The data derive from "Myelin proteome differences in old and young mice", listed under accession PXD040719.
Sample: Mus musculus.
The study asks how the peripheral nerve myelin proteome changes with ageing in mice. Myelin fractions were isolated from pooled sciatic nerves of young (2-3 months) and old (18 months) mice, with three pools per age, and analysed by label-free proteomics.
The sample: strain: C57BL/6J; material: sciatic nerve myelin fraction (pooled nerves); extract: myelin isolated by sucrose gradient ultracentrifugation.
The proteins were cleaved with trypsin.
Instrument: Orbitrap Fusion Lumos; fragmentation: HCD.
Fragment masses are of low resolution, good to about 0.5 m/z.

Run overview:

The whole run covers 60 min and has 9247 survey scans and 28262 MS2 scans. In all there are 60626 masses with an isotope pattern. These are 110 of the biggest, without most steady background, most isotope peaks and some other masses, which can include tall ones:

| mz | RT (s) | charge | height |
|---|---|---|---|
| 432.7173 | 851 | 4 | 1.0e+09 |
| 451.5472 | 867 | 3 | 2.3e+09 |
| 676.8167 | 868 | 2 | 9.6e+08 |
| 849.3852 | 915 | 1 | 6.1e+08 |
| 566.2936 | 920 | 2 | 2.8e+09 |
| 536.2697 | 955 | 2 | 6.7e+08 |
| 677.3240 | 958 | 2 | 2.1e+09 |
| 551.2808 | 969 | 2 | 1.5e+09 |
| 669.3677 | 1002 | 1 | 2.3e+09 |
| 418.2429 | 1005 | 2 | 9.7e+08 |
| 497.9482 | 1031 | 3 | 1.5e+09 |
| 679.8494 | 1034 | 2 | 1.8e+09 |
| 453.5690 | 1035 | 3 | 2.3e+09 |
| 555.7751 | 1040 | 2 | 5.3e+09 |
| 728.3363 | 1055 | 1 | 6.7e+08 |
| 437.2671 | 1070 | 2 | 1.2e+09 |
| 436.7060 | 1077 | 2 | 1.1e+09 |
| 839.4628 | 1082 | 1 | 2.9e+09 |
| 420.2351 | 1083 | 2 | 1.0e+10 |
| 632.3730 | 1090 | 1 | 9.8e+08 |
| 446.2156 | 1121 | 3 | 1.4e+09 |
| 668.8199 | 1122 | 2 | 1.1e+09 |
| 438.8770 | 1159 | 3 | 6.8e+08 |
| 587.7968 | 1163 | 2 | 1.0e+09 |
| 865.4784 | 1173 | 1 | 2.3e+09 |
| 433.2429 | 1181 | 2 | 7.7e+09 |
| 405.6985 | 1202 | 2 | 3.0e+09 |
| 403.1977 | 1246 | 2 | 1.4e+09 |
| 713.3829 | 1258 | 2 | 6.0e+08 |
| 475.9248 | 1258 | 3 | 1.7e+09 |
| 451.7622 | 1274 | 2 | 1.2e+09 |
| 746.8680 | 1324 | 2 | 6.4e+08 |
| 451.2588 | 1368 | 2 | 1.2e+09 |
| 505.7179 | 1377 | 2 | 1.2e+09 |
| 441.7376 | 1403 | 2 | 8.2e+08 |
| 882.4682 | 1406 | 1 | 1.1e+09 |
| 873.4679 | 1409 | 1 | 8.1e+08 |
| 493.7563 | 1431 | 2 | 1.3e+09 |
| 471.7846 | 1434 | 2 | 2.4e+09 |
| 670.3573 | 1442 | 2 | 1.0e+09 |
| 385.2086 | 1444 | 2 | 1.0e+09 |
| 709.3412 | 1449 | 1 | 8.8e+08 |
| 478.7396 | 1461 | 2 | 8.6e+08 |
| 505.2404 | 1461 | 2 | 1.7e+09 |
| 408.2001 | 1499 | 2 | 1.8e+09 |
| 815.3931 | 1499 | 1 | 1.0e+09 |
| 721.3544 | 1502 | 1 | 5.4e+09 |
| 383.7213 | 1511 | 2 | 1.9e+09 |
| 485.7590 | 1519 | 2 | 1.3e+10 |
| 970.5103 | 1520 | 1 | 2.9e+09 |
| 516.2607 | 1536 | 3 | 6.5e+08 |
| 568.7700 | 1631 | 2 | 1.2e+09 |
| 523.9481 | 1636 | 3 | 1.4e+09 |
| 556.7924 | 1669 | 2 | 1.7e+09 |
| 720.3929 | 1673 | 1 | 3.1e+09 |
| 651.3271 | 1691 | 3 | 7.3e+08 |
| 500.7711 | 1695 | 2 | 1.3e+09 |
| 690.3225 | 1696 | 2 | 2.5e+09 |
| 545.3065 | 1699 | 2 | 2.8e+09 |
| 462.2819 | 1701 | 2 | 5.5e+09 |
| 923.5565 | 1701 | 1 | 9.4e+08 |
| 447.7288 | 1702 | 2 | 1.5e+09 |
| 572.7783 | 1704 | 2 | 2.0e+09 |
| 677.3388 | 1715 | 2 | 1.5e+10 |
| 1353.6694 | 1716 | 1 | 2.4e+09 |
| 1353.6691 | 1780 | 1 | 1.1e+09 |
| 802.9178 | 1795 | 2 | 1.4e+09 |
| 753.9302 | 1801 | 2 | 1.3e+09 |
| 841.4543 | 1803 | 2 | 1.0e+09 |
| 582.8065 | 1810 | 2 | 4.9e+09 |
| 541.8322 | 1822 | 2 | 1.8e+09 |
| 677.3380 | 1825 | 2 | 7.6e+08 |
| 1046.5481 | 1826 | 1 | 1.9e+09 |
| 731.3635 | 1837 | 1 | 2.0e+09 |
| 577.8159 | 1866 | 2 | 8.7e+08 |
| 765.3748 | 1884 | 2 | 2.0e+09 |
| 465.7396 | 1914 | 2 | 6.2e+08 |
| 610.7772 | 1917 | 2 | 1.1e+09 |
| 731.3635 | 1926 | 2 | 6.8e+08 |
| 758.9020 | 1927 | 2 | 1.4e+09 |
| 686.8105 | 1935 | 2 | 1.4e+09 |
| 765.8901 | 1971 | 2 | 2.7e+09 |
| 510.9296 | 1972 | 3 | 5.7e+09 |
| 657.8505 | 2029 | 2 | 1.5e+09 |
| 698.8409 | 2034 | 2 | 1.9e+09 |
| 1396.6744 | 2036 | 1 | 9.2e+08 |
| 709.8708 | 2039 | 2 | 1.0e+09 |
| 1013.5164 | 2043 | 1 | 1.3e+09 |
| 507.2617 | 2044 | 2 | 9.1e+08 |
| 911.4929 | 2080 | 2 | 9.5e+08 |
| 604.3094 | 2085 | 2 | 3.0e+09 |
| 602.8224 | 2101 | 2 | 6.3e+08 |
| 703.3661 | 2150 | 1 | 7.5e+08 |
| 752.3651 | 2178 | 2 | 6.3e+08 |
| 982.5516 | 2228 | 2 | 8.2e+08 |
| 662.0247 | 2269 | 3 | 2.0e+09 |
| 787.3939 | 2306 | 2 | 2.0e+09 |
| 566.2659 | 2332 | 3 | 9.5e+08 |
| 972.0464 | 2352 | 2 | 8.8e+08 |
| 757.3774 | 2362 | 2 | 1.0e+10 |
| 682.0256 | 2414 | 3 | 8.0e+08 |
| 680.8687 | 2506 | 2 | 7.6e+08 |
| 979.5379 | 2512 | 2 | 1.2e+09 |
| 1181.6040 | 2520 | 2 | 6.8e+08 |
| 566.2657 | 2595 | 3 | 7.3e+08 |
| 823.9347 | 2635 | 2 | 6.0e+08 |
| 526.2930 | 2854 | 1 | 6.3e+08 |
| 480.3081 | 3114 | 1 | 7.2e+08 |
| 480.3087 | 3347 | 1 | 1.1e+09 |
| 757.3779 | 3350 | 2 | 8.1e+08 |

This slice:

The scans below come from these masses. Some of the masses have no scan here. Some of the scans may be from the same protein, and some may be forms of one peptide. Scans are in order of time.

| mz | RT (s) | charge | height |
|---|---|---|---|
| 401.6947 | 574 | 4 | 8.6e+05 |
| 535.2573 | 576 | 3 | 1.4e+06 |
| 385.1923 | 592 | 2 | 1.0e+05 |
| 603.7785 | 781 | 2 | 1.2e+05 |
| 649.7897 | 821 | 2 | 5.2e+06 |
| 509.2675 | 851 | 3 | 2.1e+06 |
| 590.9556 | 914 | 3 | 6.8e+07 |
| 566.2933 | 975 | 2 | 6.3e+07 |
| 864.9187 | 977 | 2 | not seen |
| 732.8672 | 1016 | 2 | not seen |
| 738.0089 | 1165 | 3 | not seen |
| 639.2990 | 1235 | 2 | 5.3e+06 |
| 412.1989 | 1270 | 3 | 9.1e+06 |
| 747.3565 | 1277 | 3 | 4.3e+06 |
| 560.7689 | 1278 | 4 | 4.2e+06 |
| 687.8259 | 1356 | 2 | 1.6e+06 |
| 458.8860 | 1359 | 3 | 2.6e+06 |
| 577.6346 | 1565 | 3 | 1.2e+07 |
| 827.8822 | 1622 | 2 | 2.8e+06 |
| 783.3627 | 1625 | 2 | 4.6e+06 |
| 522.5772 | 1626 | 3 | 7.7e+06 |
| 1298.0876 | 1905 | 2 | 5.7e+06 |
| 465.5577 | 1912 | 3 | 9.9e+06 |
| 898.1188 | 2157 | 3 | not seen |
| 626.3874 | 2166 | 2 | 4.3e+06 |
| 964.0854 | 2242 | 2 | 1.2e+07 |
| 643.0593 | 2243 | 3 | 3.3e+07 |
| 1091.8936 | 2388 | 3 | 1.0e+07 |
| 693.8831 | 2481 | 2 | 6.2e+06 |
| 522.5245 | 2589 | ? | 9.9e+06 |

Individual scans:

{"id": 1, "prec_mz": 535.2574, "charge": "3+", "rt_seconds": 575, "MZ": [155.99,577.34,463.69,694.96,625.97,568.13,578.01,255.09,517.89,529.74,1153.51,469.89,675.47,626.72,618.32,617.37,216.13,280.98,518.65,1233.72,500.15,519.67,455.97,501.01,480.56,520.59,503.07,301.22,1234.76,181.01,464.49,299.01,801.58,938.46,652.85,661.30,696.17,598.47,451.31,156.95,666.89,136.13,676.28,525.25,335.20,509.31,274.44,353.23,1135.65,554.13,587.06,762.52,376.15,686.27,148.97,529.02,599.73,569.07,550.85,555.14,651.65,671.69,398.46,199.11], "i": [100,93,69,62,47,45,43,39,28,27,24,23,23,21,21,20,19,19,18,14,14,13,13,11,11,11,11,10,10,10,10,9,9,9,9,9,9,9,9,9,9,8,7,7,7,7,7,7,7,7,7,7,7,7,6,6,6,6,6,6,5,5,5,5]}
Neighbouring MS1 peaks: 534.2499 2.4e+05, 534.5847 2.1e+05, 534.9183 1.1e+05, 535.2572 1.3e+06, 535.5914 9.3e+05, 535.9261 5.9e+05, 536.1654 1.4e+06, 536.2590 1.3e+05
Ions assigned: 155.99 = y1 | 199.11 = b2-NH3 | 216.13 = b2 | 255.09 = y2 | 335.20 = b3-H2O | 353.23 = b3 | 398.46 = b7 2+ | 451.31 = y4 | 455.97 = b8 2+ | 463.69 = y12 3+ | 568.13 = b10-H2O 2+ | 577.34 = b10 2+ | 625.97 = b11 2+ | 626.72 = y11 2+ | 675.47 = b12 2+ | 694.96 = y12 2+ | 1153.51 = b10
Plausible peptides:
#1 SQHGRTQDENPVVH (prob. 99%)
From: Isoform 4 of Myelin basic protein (Mbp, P04370-4) (or a close relative)

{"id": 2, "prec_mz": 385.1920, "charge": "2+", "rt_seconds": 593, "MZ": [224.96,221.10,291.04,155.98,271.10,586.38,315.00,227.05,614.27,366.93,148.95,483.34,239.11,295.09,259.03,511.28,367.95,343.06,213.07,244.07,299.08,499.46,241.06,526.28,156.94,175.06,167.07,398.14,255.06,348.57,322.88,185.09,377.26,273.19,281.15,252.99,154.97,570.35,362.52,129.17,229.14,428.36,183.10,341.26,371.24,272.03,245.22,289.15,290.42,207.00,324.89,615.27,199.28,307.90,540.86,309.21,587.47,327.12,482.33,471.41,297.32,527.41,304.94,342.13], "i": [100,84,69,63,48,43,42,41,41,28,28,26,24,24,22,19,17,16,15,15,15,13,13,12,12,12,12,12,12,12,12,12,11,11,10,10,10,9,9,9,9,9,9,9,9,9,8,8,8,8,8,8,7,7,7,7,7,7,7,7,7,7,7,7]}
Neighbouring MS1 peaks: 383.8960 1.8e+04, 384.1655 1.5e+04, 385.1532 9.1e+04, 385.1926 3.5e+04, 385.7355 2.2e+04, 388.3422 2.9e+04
Ions assigned: 155.98 = y1 | 227.05 = b2-NH3 | 241.06 = y2-H2O | 244.07 = b2 | 259.03 = y2 | 341.26 = b3 | 398.14 = b4 | 511.28 = b5 | 526.28 = y5 | 614.27 = b6 | 615.27 = b6 13C
Plausible peptides:
#1 SRPGLCH (prob. 95%)
From: Isoform 4 of Myelin basic protein (Mbp, P04370-4)

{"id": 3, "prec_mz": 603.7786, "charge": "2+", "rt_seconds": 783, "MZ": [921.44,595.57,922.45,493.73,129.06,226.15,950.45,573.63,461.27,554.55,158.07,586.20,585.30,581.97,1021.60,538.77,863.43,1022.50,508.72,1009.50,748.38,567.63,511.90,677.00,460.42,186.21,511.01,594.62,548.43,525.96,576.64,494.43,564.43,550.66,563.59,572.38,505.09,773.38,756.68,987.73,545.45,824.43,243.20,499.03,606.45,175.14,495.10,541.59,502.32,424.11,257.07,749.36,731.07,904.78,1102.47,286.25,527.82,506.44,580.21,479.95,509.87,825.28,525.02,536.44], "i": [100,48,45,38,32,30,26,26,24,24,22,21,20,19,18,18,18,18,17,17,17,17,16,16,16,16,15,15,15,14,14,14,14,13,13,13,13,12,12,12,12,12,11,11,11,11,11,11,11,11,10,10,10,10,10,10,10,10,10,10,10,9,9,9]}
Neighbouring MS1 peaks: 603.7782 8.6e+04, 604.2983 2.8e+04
Ions assigned: 158.07 = b1 | 175.14 = y1 | 286.25 = b2 | 461.27 = y8 2+ | 495.10 = b4-NH3 | 580.21 = y5 | 773.38 = b6-NH3 | 824.43 = y7 | 921.44 = y8 | 922.45 = y8 13C
Plausible peptides:
#1 [+43.0058]-NKPEDYQGGR (prob. 80%)
#2 other (prob. 20%)
From: Protein disulfide-isomerase A6 (Pdia6, Q922R8), if the peptide is right

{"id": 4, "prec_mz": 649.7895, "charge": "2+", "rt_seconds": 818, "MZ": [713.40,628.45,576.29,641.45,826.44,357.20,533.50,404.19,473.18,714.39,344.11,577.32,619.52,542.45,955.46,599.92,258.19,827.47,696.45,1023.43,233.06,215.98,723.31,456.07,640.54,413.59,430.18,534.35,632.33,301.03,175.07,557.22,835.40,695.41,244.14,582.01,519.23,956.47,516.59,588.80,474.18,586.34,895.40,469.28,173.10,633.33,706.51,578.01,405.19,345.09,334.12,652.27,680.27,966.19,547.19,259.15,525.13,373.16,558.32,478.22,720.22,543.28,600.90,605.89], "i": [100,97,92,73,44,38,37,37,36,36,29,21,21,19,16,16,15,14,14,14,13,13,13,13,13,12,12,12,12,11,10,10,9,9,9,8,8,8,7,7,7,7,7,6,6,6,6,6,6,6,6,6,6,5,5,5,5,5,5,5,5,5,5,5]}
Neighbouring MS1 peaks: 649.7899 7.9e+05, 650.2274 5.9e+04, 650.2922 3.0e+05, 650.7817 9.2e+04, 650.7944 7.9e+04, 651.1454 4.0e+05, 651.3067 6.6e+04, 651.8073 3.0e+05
Ions assigned: 175.07 = y1 | 215.98 = b2 | 258.19 = y2-H2O | 344.11 = b3 | 357.20 = y6 2+ | 404.19 = y3 | 405.19 = y3 13C | 456.07 = b4-NH3 | 469.28 = y8-H2O 2+ | 473.18 = b4 | 474.18 = b4 13C | 478.22 = y8 2+ | 519.23 = y4 | 542.45 = y9 2+ | 576.29 = y5 | 577.32 = y5 13C | 586.34 = b5 | 599.92 = y10 2+ | 695.41 = y6-H2O or a6 | 713.40 = y6 | 714.39 = y6 13C | 723.31 = b6 | 826.44 = y7 | 827.47 = y7 13C | 895.40 = b8 | 955.46 = y8 | 956.47 = y8 13C | 1023.43 = b9
Plausible peptides:
#1 [+43.0058]-GDQELHGDQTR (prob. 85%)
#2 other (prob. 15%)
From: Cell adhesion molecule 3 (Cadm3, Q99N28)

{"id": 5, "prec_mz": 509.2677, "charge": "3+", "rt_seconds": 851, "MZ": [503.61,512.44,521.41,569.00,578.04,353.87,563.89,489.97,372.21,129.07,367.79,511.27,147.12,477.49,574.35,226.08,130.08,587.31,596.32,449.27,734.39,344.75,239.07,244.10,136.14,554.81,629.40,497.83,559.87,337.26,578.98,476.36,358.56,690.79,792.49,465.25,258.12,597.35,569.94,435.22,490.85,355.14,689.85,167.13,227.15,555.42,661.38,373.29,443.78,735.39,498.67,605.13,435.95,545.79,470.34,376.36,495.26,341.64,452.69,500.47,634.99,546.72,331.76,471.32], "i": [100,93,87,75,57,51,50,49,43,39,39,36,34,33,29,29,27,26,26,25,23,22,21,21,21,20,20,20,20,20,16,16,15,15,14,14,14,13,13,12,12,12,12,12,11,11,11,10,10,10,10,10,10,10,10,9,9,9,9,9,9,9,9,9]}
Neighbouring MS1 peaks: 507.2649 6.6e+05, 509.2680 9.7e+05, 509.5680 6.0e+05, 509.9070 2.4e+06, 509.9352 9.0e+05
Ions assigned: 129.07 = y1-H2O | 136.14 = Imm-Y | 147.12 = y1 | 239.07 = b2 | 367.79 = b6 2+ | 372.21 = y3 | 373.29 = y3 13C | 449.27 = b7 2+ | 465.25 = y8 2+ | 477.49 = b8 2+ | 503.61 = precursor-H2O 3+ | 512.44 = b9-H2O 2+ | 521.41 = b9 2+ | 569.00 = b10-H2O 2+ | 578.04 = b10 2+ | 629.40 = y6 | 734.39 = b6 | 735.39 = b6 13C | 792.49 = y7
Plausible peptides:
#1 HTRTTHYGSLPQK (prob. 99%)
From: Isoform 4 of Myelin basic protein (Mbp, P04370-4) (or a close relative)

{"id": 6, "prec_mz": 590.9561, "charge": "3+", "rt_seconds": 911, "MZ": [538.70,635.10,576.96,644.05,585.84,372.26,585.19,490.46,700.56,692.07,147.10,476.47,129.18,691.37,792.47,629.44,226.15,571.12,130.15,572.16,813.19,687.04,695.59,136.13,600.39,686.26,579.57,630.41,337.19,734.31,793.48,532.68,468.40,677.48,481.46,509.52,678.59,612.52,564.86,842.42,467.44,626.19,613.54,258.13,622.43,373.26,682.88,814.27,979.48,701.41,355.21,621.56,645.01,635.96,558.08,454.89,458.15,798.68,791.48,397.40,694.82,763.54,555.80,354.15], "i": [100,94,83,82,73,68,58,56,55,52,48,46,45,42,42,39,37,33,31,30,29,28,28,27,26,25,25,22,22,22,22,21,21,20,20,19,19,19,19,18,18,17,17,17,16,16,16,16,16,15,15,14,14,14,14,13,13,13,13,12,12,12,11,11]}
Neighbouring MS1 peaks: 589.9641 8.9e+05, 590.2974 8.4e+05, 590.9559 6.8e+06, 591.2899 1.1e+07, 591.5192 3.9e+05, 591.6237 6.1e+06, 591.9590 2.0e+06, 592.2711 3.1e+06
Ions assigned: 129.18 = y1-H2O | 136.13 = Imm-Y | 147.10 = y1 | 258.13 = y2-NH3 | 355.21 = a3 or y3-NH3 | 372.26 = y3 | 373.26 = y3 13C | 481.46 = b8-H2O 2+ | 490.46 = b8 2+ | 538.70 = y14 3+ | 585.19 = precursor-H2O 3+ | 600.39 = b10 2+ | 629.44 = y6 | 644.05 = b11 2+ | 691.37 = b12-H2O 2+ | 694.82 = y12 2+ | 700.56 = b12 2+ | 763.54 = y13 2+ | 792.47 = y7 | 793.48 = y7 13C | 813.19 = b14 2+ | 842.42 = b7 | 979.48 = b8
Plausible peptides:
#1 [+43.0058]-DSHTRTTHYGSLPQK (prob. 40%)
#2 other (prob. 60%)
From: Isoform 4 of Myelin basic protein (Mbp, P04370-4) (or a close relative), if the peptide is right

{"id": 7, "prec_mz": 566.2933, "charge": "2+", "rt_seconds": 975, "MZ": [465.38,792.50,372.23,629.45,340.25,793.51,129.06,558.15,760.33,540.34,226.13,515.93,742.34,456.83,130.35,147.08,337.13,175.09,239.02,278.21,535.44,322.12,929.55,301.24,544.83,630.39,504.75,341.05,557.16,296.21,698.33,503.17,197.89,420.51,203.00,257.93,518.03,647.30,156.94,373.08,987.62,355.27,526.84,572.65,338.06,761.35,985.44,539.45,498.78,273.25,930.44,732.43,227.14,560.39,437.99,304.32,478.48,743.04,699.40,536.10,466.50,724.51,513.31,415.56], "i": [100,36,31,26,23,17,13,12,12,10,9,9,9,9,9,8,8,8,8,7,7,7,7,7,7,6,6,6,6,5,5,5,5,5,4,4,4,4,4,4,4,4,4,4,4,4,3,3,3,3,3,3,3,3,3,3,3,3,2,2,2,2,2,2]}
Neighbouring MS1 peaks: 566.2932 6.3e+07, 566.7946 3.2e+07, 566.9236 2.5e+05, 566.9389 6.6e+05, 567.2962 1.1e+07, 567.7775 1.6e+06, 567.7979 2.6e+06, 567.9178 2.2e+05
Compared with scan 5, the neutral mass is about 394.21 Da lighter. Shared peaks include scan 5's y1, y3, y6, y7 and y8 2+. Shifted by that mass: that scan's b6 to 340.25 (b3 here).
Ions assigned: 129.06 = y1-H2O | 147.08 = y1 | 175.09 = a2 | 322.12 = b3-H2O | 340.25 = b3 | 355.27 = y3-NH3 | 372.23 = y3 | 373.08 = y3 13C | 465.38 = y8 2+ | 515.93 = y9 2+ | 558.15 = precursor-NH3 2+ | 560.39 = b5 | 629.45 = y6 | 630.39 = y6 13C | 647.30 = b6 | 732.43 = a7 | 742.34 = b7-H2O | 760.33 = b7 | 761.35 = b7 13C | 792.50 = y7 | 793.51 = y7 13C | 929.55 = y8 | 930.44 = y8 13C | 985.44 = b9
Plausible peptides:
#1 TTHYGSLPQK (prob. 99%)
From: Isoform 4 of Myelin basic protein (Mbp, P04370-4) (or a close relative)

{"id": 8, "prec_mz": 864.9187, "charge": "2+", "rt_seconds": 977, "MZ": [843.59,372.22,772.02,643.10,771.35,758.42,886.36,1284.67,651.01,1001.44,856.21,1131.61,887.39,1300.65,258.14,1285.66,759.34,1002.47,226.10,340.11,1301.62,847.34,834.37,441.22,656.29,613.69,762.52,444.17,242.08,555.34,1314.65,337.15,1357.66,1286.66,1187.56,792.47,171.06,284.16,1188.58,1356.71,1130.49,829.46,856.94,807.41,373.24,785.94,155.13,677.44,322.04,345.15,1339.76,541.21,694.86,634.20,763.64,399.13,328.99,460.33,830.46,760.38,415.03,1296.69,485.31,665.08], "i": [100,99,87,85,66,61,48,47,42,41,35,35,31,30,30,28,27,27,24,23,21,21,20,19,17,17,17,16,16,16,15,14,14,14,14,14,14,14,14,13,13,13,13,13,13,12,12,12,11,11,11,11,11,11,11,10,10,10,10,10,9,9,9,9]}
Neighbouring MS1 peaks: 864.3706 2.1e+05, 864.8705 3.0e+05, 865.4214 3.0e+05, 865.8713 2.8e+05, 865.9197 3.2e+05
Relative to scan 7, this peptide measures about 597.25 Da heavier. Shared peaks include that scan's y3 and y7. Shifted by that mass: scan 7's b7 to 1357.66 (b12 here).
Ions assigned: 258.14 = y2-NH3 | 322.04 = b3-H2O | 340.11 = b3 | 372.22 = y3 | 373.24 = y3 13C | 441.22 = b4 | 485.31 = y4 | 555.34 = y5-NH3 | 792.47 = y7 | 807.41 = y14 2+ | 856.21 = precursor-H2O 2+ | 1131.61 = y10 | 1357.66 = b12
Plausible peptides:
#1 DSHTR[+0.9840]TTHYGSLPQK (prob. 65%)
#2 other (prob. 35%)
From: Isoform 4 of Myelin basic protein (Mbp, P04370-4) (or a close relative), if the peptide is right

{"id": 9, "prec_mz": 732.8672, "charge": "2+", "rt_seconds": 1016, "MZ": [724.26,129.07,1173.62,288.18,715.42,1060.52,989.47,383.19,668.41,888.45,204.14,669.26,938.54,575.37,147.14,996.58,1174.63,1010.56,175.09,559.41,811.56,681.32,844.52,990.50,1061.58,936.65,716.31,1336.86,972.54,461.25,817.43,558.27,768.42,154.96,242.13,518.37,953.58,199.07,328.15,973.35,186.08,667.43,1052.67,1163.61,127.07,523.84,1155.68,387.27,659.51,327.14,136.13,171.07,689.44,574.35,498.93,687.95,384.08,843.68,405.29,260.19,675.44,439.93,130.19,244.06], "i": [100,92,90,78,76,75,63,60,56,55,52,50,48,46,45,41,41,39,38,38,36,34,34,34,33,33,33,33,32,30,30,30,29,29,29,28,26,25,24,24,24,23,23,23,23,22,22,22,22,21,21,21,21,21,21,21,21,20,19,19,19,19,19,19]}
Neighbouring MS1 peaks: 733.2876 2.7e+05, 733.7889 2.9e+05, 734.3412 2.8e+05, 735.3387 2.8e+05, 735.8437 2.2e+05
Ions assigned: 136.13 = Imm-Y | 175.09 = y1 | 383.19 = y3 | 384.08 = y3 13C | 387.27 = b3-H2O | 405.29 = b3 | 559.41 = b5-H2O | 724.26 = precursor-H2O 2+ | 817.43 = y7 | 888.45 = y8 | 989.47 = y9 | 990.50 = y9 13C | 1060.52 = y10 | 1061.58 = y10 13C | 1155.68 = y11-H2O | 1173.62 = y11 | 1174.63 = y11 13C
Plausible peptides:
#1 KYLATASTMDHAR (prob. 99%)
From: Isoform 4 of Myelin basic protein (Mbp, P04370-4) (or a close relative)

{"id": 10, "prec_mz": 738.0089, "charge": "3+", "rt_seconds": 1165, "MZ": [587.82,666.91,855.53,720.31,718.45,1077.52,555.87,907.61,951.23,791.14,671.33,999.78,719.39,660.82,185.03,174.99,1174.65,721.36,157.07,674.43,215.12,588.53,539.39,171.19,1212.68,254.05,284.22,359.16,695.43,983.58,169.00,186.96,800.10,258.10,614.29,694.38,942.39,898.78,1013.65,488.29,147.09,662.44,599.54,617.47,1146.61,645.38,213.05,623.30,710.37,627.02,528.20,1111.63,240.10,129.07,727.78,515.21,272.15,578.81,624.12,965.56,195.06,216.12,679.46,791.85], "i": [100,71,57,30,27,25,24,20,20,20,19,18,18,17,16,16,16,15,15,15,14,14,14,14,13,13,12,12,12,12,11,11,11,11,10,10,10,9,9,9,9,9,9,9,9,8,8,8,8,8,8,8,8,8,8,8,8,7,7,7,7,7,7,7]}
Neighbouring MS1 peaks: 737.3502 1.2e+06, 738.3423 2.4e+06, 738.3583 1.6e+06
Ions assigned: 215.12 = b2 | 284.22 = a3 | 359.16 = y3 | 488.29 = y4 | 614.29 = b6 | 617.47 = y5 | 662.44 = y11-H2O 2+ | 666.91 = y17 3+ | 671.33 = y11 2+ | 679.46 = b12 2+ | 718.45 = y6 | 800.10 = y13 2+ | 855.53 = y7 | 907.61 = y15 2+ | 951.23 = y16 2+ | 965.56 = y8-H2O | 983.58 = y8 | 999.78 = y17 2+ | 1111.63 = y9 | 1212.68 = y10
Plausible peptides:
#1 VDPSSQQEETQQHTEEALR (prob. 99%)
From: Rho GTPase-activating protein 19 (Arhgap19, Q8BRH3)

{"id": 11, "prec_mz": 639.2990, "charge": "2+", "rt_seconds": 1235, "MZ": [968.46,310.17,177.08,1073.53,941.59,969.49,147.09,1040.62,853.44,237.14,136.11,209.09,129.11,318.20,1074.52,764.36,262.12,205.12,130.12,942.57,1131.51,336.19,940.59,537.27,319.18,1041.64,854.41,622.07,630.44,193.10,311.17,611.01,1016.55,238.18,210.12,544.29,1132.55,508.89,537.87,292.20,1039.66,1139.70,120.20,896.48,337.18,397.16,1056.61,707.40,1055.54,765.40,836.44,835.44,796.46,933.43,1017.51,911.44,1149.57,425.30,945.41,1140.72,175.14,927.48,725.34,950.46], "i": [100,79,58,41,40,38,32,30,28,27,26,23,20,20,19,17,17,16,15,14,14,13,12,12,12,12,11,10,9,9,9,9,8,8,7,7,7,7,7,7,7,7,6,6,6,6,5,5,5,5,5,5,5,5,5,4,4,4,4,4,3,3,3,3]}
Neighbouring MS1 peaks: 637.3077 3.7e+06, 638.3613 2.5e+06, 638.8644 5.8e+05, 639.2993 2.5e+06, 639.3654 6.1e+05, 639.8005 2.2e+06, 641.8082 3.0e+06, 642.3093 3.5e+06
Ions assigned: 120.20 = Imm-F | 129.11 = y1-H2O | 136.11 = Imm-Y | 147.09 = y1 | 177.08 = a2 | 205.12 = b2 | 262.12 = b3 | 292.20 = y2-H2O | 310.17 = y2 | 397.16 = a4 | 508.89 = y9 2+ | 537.27 = y10 2+ | 611.01 = y11 2+ | 630.44 = precursor-H2O 2+ | 796.46 = y7 | 853.44 = y8 or b9 | 950.46 = b10-H2O | 968.46 = b10 | 969.49 = b10 13C | 1016.55 = y9 | 1017.51 = y9 13C | 1055.54 = y10-H2O | 1073.53 = y10 | 1074.52 = y10 13C | 1131.51 = b11 | 1132.55 = b11 13C
Plausible peptides:
#1 GFGYGGRASDYK (prob. 99%)
From: Isoform 4 of Myelin basic protein (Mbp, P04370-4) (or a close relative)

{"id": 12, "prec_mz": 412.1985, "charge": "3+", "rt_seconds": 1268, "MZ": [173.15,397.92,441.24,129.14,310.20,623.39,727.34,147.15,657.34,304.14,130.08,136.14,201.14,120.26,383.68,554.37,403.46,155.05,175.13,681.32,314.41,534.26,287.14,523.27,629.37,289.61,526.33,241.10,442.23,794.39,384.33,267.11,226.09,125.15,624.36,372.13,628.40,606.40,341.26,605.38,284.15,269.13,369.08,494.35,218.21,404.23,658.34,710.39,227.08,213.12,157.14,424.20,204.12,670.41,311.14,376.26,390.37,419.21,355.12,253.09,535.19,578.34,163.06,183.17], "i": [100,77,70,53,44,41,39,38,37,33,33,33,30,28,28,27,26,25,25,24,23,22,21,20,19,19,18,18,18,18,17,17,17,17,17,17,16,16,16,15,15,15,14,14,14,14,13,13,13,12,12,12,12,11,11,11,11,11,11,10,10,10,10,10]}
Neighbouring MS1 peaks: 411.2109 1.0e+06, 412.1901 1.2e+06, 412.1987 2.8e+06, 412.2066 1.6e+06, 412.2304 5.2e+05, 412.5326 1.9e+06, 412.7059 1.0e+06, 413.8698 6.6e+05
Ions assigned: 129.14 = y1-H2O | 136.14 = Imm-Y | 147.15 = y1 | 287.14 = b2 | 310.20 = y2 | 341.26 = y5 2+ | 397.92 = y6 2+ or b7 2+ | 424.20 = b4-NH3 or y3-NH3 | 441.24 = y3 or b4 | 554.37 = b5 | 578.34 = y4 | 657.34 = b6 | 658.34 = b6 13C | 681.32 = y5 | 794.39 = y6 or b7
Plausible peptides:
#1 [+43.0058]-SRPGLCHMYK (prob. 75%)
#2 other (prob. 25%)
From: Isoform 4 of Myelin basic protein (Mbp, P04370-4), if the peptide is right

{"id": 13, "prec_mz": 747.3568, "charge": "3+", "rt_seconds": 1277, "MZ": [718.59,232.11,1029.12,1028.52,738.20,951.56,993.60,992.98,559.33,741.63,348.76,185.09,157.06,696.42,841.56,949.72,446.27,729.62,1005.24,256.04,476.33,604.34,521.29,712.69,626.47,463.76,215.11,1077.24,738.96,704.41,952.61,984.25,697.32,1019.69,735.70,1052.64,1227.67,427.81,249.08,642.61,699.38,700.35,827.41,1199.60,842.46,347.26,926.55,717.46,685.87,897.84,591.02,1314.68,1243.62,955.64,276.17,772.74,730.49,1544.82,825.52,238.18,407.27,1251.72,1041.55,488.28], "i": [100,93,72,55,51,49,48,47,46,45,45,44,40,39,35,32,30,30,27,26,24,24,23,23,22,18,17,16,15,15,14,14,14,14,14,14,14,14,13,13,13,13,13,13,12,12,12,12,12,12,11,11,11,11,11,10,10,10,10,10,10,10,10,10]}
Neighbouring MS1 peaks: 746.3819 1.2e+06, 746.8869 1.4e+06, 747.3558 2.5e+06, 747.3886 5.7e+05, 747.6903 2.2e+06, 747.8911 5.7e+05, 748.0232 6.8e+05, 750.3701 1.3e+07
Ions assigned: 157.06 = a2 | 185.09 = b2 | 215.11 = y2-NH3 | 232.11 = y2 | 238.18 = b3-H2O | 256.04 = b3 | 347.26 = y3 | 348.76 = y6 2+ | 446.27 = y4 | 463.76 = y8 2+ | 521.29 = y9 2+ | 559.33 = y5 | 604.34 = y16 3+ | 696.42 = y6 | 699.38 = b14-H2O 2+ | 718.59 = y20 3+ | 741.63 = precursor-H2O 3+ | 772.74 = b15 2+ | 825.52 = y7 | 841.56 = b16 2+ | 897.84 = b17 2+ | 926.55 = y8 | 949.72 = y17 2+ | 992.98 = y18 2+ | 1005.24 = b19 2+ | 1019.69 = y19-H2O 2+ | 1028.52 = y19 2+ | 1041.55 = y9 | 1077.24 = y20 2+ | 1199.60 = b12 | 1243.62 = y11 | 1314.68 = b13 | 1544.82 = b15
Plausible peptides:
#1 SPASSQRPSVSDDTEHLVN[+0.9840]GR (prob. 99%)
From: a variant or close relative of Integrin beta-4 (Itgb4, A2A863)

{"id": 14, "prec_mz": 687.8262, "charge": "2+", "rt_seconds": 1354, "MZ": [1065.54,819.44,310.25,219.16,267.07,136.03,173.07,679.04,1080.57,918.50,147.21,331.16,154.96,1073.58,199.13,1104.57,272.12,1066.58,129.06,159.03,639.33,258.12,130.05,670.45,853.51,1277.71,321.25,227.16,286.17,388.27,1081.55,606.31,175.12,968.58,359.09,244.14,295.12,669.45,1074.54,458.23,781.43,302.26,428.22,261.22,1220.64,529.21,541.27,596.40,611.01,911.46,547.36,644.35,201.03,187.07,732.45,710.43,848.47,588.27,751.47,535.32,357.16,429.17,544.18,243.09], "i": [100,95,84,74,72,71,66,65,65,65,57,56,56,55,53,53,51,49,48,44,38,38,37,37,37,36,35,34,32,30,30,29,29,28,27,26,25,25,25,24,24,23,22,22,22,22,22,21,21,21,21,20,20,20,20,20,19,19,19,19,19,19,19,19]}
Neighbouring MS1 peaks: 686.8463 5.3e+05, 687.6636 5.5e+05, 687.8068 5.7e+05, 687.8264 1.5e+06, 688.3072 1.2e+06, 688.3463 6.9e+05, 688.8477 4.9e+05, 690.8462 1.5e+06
Compared with scan 11, this peptide measures about 97.05 Da heavier. Shared peaks include scan 11's y1, y2, y10 and y11 2+. Moved by the same mass: that scan's b2 to 302.26 (b3 here), b3 to 359.09 (b4 here), b10 to 1065.54 (b11 here).
Ions assigned: 136.03 = Imm-Y | 147.21 = y1 | 302.26 = b3 | 310.25 = y2 | 359.09 = b4 | 611.01 = y11 2+ | 639.33 = y12 2+ | 679.04 = precursor-H2O 2+ | 853.51 = y8 | 1065.54 = b11 | 1066.58 = b11 13C | 1073.58 = y10 | 1074.54 = y10 13C | 1220.64 = y11 | 1277.71 = y12
Plausible peptides:
#1 PGFGYGGRASDYK (prob. 99%)
From: Isoform 4 of Myelin basic protein (Mbp, P04370-4) (or a close relative)

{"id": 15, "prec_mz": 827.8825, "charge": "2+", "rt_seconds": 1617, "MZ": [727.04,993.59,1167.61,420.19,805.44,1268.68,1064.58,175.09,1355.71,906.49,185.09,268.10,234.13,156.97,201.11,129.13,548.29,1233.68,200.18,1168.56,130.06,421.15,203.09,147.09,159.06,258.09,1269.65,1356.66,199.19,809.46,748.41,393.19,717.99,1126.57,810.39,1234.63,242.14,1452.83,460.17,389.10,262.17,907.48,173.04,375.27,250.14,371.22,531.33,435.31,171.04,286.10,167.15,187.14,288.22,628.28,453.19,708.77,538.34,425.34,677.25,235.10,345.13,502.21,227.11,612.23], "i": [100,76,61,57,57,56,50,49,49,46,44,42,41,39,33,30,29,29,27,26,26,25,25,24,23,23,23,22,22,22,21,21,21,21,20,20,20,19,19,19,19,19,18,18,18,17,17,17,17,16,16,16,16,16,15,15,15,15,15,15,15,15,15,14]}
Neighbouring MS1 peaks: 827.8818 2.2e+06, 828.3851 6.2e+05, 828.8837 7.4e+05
Ions assigned: 129.13 = y1-H2O | 147.09 = y1 | 159.06 = Imm-W | 175.09 = a2 | 185.09 = b2-H2O | 203.09 = b2 | 234.13 = y2 | 420.19 = y3 | 460.17 = a5 | 531.33 = y4-NH3 | 548.29 = y4 | 717.99 = y14-H2O 2+ | 727.04 = y14 2+ | 748.41 = y6 | 805.44 = y7 | 906.49 = y8 | 993.59 = y9 | 1064.58 = y10 | 1167.61 = y11 | 1168.56 = y11 13C | 1268.68 = y12 | 1269.65 = y12 13C | 1355.71 = y13 | 1356.66 = y13 13C | 1452.83 = y14
Plausible peptides:
#1 MAPSTCASTGSLQWSK (prob. 99%)
From: Disintegrin and metalloproteinase domain-containing protein 10 (Adam10, O35598)

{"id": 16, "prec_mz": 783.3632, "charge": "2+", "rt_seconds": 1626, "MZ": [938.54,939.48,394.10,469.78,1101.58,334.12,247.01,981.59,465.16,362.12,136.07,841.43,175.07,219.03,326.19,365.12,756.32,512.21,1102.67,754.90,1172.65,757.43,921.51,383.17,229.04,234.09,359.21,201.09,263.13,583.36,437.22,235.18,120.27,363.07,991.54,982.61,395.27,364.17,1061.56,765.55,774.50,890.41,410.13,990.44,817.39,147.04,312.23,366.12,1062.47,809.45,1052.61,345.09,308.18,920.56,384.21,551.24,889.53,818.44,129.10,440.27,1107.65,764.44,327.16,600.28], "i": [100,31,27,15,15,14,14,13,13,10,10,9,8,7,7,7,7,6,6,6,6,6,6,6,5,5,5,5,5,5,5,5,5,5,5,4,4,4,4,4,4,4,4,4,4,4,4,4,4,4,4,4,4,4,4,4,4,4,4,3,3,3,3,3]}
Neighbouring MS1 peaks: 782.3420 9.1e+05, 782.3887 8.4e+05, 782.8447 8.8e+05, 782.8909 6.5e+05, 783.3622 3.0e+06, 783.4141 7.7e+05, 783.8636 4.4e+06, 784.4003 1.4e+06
Ions assigned: 136.07 = Imm-Y | 175.07 = y1 | 219.03 = a2 | 229.04 = b2-H2O | 247.01 = b2 | 312.23 = y2 | 394.10 = b3 | 395.27 = b3 13C | 437.22 = a4 | 465.16 = b4 | 469.78 = y9 2+ | 512.21 = y4 | 600.28 = a5 | 764.44 = b7-H2O | 841.43 = y8 | 920.56 = y9-H2O | 921.51 = y9-NH3 | 938.54 = y9 | 939.48 = y9 13C | 1101.58 = y10 | 1102.67 = y10 13C | 1172.65 = y11
Plausible peptides:
#1 MDFAYPGSANSLHR (prob. 99%)
From: Integrin beta-4 (Itgb4, A2A863)

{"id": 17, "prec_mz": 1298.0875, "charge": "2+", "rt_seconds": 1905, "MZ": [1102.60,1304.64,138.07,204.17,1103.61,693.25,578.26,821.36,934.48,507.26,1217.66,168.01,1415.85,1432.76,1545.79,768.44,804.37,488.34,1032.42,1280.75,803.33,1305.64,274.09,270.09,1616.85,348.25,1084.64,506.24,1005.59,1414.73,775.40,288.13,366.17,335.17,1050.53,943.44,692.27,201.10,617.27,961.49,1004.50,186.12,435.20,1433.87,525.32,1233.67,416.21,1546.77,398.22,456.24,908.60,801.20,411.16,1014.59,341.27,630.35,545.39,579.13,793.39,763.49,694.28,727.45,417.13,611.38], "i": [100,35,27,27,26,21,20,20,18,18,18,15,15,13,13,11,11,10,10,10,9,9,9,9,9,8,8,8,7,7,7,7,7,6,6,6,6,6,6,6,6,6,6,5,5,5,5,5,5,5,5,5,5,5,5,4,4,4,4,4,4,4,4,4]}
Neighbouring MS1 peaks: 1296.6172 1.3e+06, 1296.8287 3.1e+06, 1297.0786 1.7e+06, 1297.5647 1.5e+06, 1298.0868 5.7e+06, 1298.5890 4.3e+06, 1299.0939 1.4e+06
Ions assigned: 270.09 = b3-H2O | 288.13 = b3 | 335.17 = y3 | 435.20 = b4 | 488.34 = b5-H2O | 506.24 = b5 | 507.26 = y5 | 578.26 = y6 | 579.13 = y6 13C | 617.27 = b6-H2O | 693.25 = y7 | 775.40 = b8-H2O | 793.39 = b8 | 803.33 = y8-H2O | 804.37 = y8-NH3 | 821.36 = y8 | 934.48 = y9 | 961.49 = b10-H2O | 1005.59 = y10 | 1032.42 = b11-H2O | 1050.53 = b11 | 1084.64 = y11-H2O | 1102.60 = y11 | 1103.61 = y11 13C | 1217.66 = y12 | 1304.64 = y13 | 1305.64 = y13 13C | 1414.73 = y14-H2O | 1432.76 = y14 | 1433.87 = y14 13C | 1545.79 = y15 | 1546.77 = y15 13C | 1616.85 = y16
Plausible peptides:
#1 GTEFAESADAALQSDPALQDAGDTSK (prob. 99%)
From: Glycophorin-C (Gypc, Q78HU7)

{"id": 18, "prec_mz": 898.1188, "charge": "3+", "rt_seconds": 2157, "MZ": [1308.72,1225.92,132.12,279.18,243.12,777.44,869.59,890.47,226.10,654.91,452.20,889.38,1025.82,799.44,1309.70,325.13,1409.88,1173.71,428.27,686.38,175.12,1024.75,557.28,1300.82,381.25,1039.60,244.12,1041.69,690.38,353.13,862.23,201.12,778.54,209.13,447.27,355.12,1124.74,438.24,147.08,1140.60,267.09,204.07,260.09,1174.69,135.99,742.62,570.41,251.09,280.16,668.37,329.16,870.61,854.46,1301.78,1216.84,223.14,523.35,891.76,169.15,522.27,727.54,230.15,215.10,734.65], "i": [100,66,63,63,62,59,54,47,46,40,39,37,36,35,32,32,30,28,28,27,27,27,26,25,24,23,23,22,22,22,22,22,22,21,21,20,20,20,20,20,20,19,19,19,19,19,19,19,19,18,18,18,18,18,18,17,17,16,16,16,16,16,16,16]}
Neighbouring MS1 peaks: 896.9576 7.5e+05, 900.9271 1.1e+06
Ions assigned: 147.08 = y1 | 201.12 = y2-NH3 | 215.10 = a2 | 226.10 = b2-NH3 | 243.12 = b2 | 355.12 = y3 | 557.28 = a6 | 654.91 = y12 2+ | 799.44 = b8 | 854.46 = y7 | 1039.60 = y9 | 1041.69 = b10 | 1140.60 = y10 | 1216.84 = y23-H2O 2+ | 1225.92 = y23 2+ | 1308.72 = y12 | 1309.70 = y12 13C | 1409.88 = y13
Plausible peptides:
#1 NQPGSTLTEILETPATGQQELEHAK (prob. 90%)
From: Ras GTPase-activating-like protein IQGAP2 (Iqgap2, Q3UQ44)

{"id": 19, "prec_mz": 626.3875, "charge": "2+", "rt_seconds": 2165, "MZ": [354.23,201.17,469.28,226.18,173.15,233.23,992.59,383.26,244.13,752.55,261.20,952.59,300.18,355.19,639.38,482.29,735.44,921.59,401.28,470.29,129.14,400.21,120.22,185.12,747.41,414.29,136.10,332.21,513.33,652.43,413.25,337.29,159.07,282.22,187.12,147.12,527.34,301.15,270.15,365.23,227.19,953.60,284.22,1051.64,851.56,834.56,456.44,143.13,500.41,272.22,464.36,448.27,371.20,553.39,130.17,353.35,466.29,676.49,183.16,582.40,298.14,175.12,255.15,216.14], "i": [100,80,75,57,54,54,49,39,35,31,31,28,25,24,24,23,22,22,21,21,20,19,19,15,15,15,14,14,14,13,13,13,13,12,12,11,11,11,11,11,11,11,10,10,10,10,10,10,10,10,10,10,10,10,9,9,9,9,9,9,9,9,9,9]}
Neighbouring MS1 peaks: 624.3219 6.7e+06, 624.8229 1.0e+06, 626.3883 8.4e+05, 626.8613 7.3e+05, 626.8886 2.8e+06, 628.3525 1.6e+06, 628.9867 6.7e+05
Ions assigned: 173.15 = a2 | 183.16 = b2-H2O | 201.17 = b2 | 226.18 = y2-H2O | 244.13 = y2 | 272.22 = a3 | 282.22 = b3-H2O | 300.18 = b3 | 354.23 = y3-H2O | 383.26 = b4-H2O | 401.28 = b4 | 469.28 = y4 | 470.29 = y4 13C | 482.29 = b5-H2O | 500.41 = b5 | 582.40 = y5 | 639.38 = y6 | 652.43 = b7-H2O | 735.44 = y7-NH3 | 752.55 = y7 | 834.56 = y8-NH3 | 851.56 = y8 | 952.59 = y9 | 953.60 = y9 13C | 1051.64 = y10
Plausible peptides:
#1 SLVTVLGIPQKP (prob. 99%)
From: Cell adhesion molecule 3 (Cadm3, Q99N28)

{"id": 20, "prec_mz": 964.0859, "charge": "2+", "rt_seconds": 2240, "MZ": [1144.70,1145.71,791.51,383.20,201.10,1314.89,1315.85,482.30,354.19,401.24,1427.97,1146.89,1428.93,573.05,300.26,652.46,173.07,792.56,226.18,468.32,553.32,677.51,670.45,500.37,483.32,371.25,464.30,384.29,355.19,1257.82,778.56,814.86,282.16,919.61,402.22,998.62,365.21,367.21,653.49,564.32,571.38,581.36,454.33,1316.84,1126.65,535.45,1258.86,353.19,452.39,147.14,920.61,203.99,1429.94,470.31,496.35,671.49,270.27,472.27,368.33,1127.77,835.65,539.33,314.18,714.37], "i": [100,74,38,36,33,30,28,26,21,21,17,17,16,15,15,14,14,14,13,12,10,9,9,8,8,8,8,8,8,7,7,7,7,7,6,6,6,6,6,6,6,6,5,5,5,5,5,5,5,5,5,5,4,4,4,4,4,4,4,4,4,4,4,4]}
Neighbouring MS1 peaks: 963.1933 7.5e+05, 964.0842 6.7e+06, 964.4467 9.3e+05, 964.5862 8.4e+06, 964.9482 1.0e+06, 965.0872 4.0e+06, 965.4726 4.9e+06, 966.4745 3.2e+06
Against scan 19, the neutral mass is about 675.40 Da heavier. Shared peaks include that scan's b2, b3, b4 and b5. Shifted by that mass: scan 19's y2 to 919.61 (y8 here), y4 to 1144.70 (y10 here), y5 to 1257.82 (y11 here), y6 to 1314.89 (y12 here), y7 to 1427.97 (y13 here).
Ions assigned: 147.14 = y1 | 173.07 = a2 | 201.10 = b2 | 282.16 = b3-H2O | 300.26 = b3 | 367.21 = y3 | 383.20 = b4-H2O | 401.24 = b4 | 402.22 = b4 13C | 468.32 = y4 | 472.27 = a5 | 482.30 = b5-H2O | 483.32 = b5-H2O 13C | 500.37 = b5 | 564.32 = y5-NH3 | 573.05 = y10 2+ | 581.36 = y5 | 652.46 = b7-H2O | 653.49 = b7-H2O 13C | 670.45 = b7 | 671.49 = b7 13C | 677.51 = y6-NH3 | 791.51 = y7 | 792.56 = y7 13C | 919.61 = y8 | 1126.65 = y10-H2O | 1144.70 = y10 | 1145.71 = y10 13C | 1257.82 = y11 | 1258.86 = y11 13C | 1314.89 = y12 | 1315.85 = y12 13C | 1427.97 = y13 | 1428.93 = y13 13C
Plausible peptides:
#1 SLVTVLGIPQKPIITGYK (prob. 99%)
From: Cell adhesion molecule 3 (Cadm3, Q99N28)

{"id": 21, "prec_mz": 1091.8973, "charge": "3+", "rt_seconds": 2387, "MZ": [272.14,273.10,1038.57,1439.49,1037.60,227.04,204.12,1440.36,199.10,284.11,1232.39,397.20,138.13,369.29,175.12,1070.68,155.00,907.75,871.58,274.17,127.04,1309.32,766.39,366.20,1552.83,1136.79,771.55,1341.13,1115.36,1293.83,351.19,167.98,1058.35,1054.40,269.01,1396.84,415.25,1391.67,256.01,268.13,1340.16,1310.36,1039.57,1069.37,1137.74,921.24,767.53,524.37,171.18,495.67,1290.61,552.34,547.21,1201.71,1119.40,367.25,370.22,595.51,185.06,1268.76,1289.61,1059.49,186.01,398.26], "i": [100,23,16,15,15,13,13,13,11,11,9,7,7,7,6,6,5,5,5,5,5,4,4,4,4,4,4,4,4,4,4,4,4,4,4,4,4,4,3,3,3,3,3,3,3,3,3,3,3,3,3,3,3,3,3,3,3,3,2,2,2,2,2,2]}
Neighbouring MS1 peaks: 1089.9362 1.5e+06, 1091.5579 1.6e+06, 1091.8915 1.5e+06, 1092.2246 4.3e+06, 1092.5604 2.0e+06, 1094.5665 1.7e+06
Ions assigned: -
Plausible peptides: unassigned

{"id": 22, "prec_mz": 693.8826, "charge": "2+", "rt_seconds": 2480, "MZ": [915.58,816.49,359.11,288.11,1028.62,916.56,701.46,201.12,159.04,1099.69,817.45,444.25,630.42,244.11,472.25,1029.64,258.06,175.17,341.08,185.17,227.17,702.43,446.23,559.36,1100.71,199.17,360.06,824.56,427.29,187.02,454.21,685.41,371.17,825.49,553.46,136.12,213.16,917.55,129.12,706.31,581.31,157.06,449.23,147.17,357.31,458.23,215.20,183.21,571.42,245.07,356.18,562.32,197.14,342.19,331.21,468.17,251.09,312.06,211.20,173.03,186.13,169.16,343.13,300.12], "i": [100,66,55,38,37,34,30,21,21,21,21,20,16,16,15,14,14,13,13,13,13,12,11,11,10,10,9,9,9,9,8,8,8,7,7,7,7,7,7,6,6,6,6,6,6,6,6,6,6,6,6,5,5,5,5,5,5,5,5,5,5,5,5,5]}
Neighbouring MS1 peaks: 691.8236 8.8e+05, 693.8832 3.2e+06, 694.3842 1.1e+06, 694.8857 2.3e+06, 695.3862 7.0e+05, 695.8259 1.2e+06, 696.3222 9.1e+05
Ions assigned: 157.06 = y1-H2O | 159.04 = b2 | 175.17 = y1 | 288.11 = b3 | 331.21 = a4 | 341.08 = b4-H2O | 359.11 = b4 or y3 | 444.25 = a5 | 446.23 = y4 | 454.21 = b5-H2O | 458.23 = y9 2+ | 472.25 = b5 | 553.46 = b6-H2O | 559.36 = y5 | 571.42 = b6 | 630.42 = y6 | 701.46 = y7 | 702.43 = y7 13C | 816.49 = y8 | 817.45 = y8 13C | 915.58 = y9 | 916.56 = y9 13C | 1028.62 = y10 | 1029.64 = y10 13C | 1099.69 = y11 | 1100.71 = y11 13C
Plausible peptides:
#1 TGEAIVDAALSALR (prob. 99%)
From: Protein disulfide-isomerase A6 (Pdia6, Q922R8)

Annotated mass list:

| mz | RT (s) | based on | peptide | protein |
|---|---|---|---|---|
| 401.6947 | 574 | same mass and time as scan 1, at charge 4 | SQHGRTQDENPVVH | Mbp (or a close relative) |
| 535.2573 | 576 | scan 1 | SQHGRTQDENPVVH | Mbp (or a close relative) |
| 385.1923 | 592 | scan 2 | SRPGLCH | Mbp |
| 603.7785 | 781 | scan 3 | [+43.0058]-NKPEDYQGGR (uncertain) | Pdia6, if the peptide is right |
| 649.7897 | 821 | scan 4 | [+43.0058]-GDQELHGDQTR | Cadm3 |
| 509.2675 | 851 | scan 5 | HTRTTHYGSLPQK | Mbp (or a close relative) |
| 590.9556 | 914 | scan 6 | [+43.0058]-DSHTRTTHYGSLPQK (only a guess) | Mbp (or a close relative), if the peptide is right |
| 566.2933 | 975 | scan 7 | TTHYGSLPQK | Mbp (or a close relative) |
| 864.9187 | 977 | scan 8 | DSHTR[+0.9840]TTHYGSLPQK (uncertain) | Mbp (or a close relative), if the peptide is right |
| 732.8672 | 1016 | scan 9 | KYLATASTMDHAR | Mbp (or a close relative) |
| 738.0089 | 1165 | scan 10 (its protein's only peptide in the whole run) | VDPSSQQEETQQHTEEALR | Arhgap19 (rests on one peptide) |
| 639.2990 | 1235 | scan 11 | GFGYGGRASDYK | Mbp (or a close relative) |
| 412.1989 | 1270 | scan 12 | [+43.0058]-SRPGLCHMYK (uncertain) | Mbp, if the peptide is right |
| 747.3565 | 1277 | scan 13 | SPASSQRPSVSDDTEHLVN[+0.9840]GR | a variant or close relative of Itgb4 |
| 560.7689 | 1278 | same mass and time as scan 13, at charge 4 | SPASSQRPSVSDDTEHLVN[+0.9840]GR | a variant or close relative of Itgb4 |
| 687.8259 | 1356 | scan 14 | PGFGYGGRASDYK | Mbp (or a close relative) |
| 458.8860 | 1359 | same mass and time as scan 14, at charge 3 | PGFGYGGRASDYK | Mbp (or a close relative) |
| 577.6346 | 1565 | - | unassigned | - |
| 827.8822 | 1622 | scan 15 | MAPSTCASTGSLQWSK | Adam10 |
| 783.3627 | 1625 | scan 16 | MDFAYPGSANSLHR | Itgb4 |
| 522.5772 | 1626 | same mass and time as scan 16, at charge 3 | MDFAYPGSANSLHR | Itgb4 |
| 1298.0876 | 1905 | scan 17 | GTEFAESADAALQSDPALQDAGDTSK | Gypc |
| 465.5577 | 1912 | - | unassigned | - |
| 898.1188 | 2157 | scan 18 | NQPGSTLTEILETPATGQQELEHAK | Iqgap2 |
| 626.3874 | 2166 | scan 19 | SLVTVLGIPQKP | Cadm3 |
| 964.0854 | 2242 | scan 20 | SLVTVLGIPQKPIITGYK | Cadm3 |
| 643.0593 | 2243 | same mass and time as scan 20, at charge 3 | SLVTVLGIPQKPIITGYK | Cadm3 |
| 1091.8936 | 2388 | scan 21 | unassigned | - |
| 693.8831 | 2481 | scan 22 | TGEAIVDAALSALR | Pdia6 |
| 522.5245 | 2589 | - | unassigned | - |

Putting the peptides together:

- Scans 1, 2, 5, 7, 9, 11 and 14: 7 peptides of Isoform 4 of Myelin basic protein (Mbp, P04370-4). These scans cover residues 12-24, 74-80, 86-112 and 147-159 of its 195 residues. 6 of the peptides could also come from a close relative. Scans 6, 8 and 12 may belong here too.
- Scans 4, 19 and 20: 3 peptides of Cell adhesion molecule 3 (Cadm3, Q99N28). These scans cover residues 120-137 and 166-176 of its 396 residues.
- Scans 13 and 16: 2 peptides of Integrin beta-4 (Itgb4, A2A863) or of its close relatives.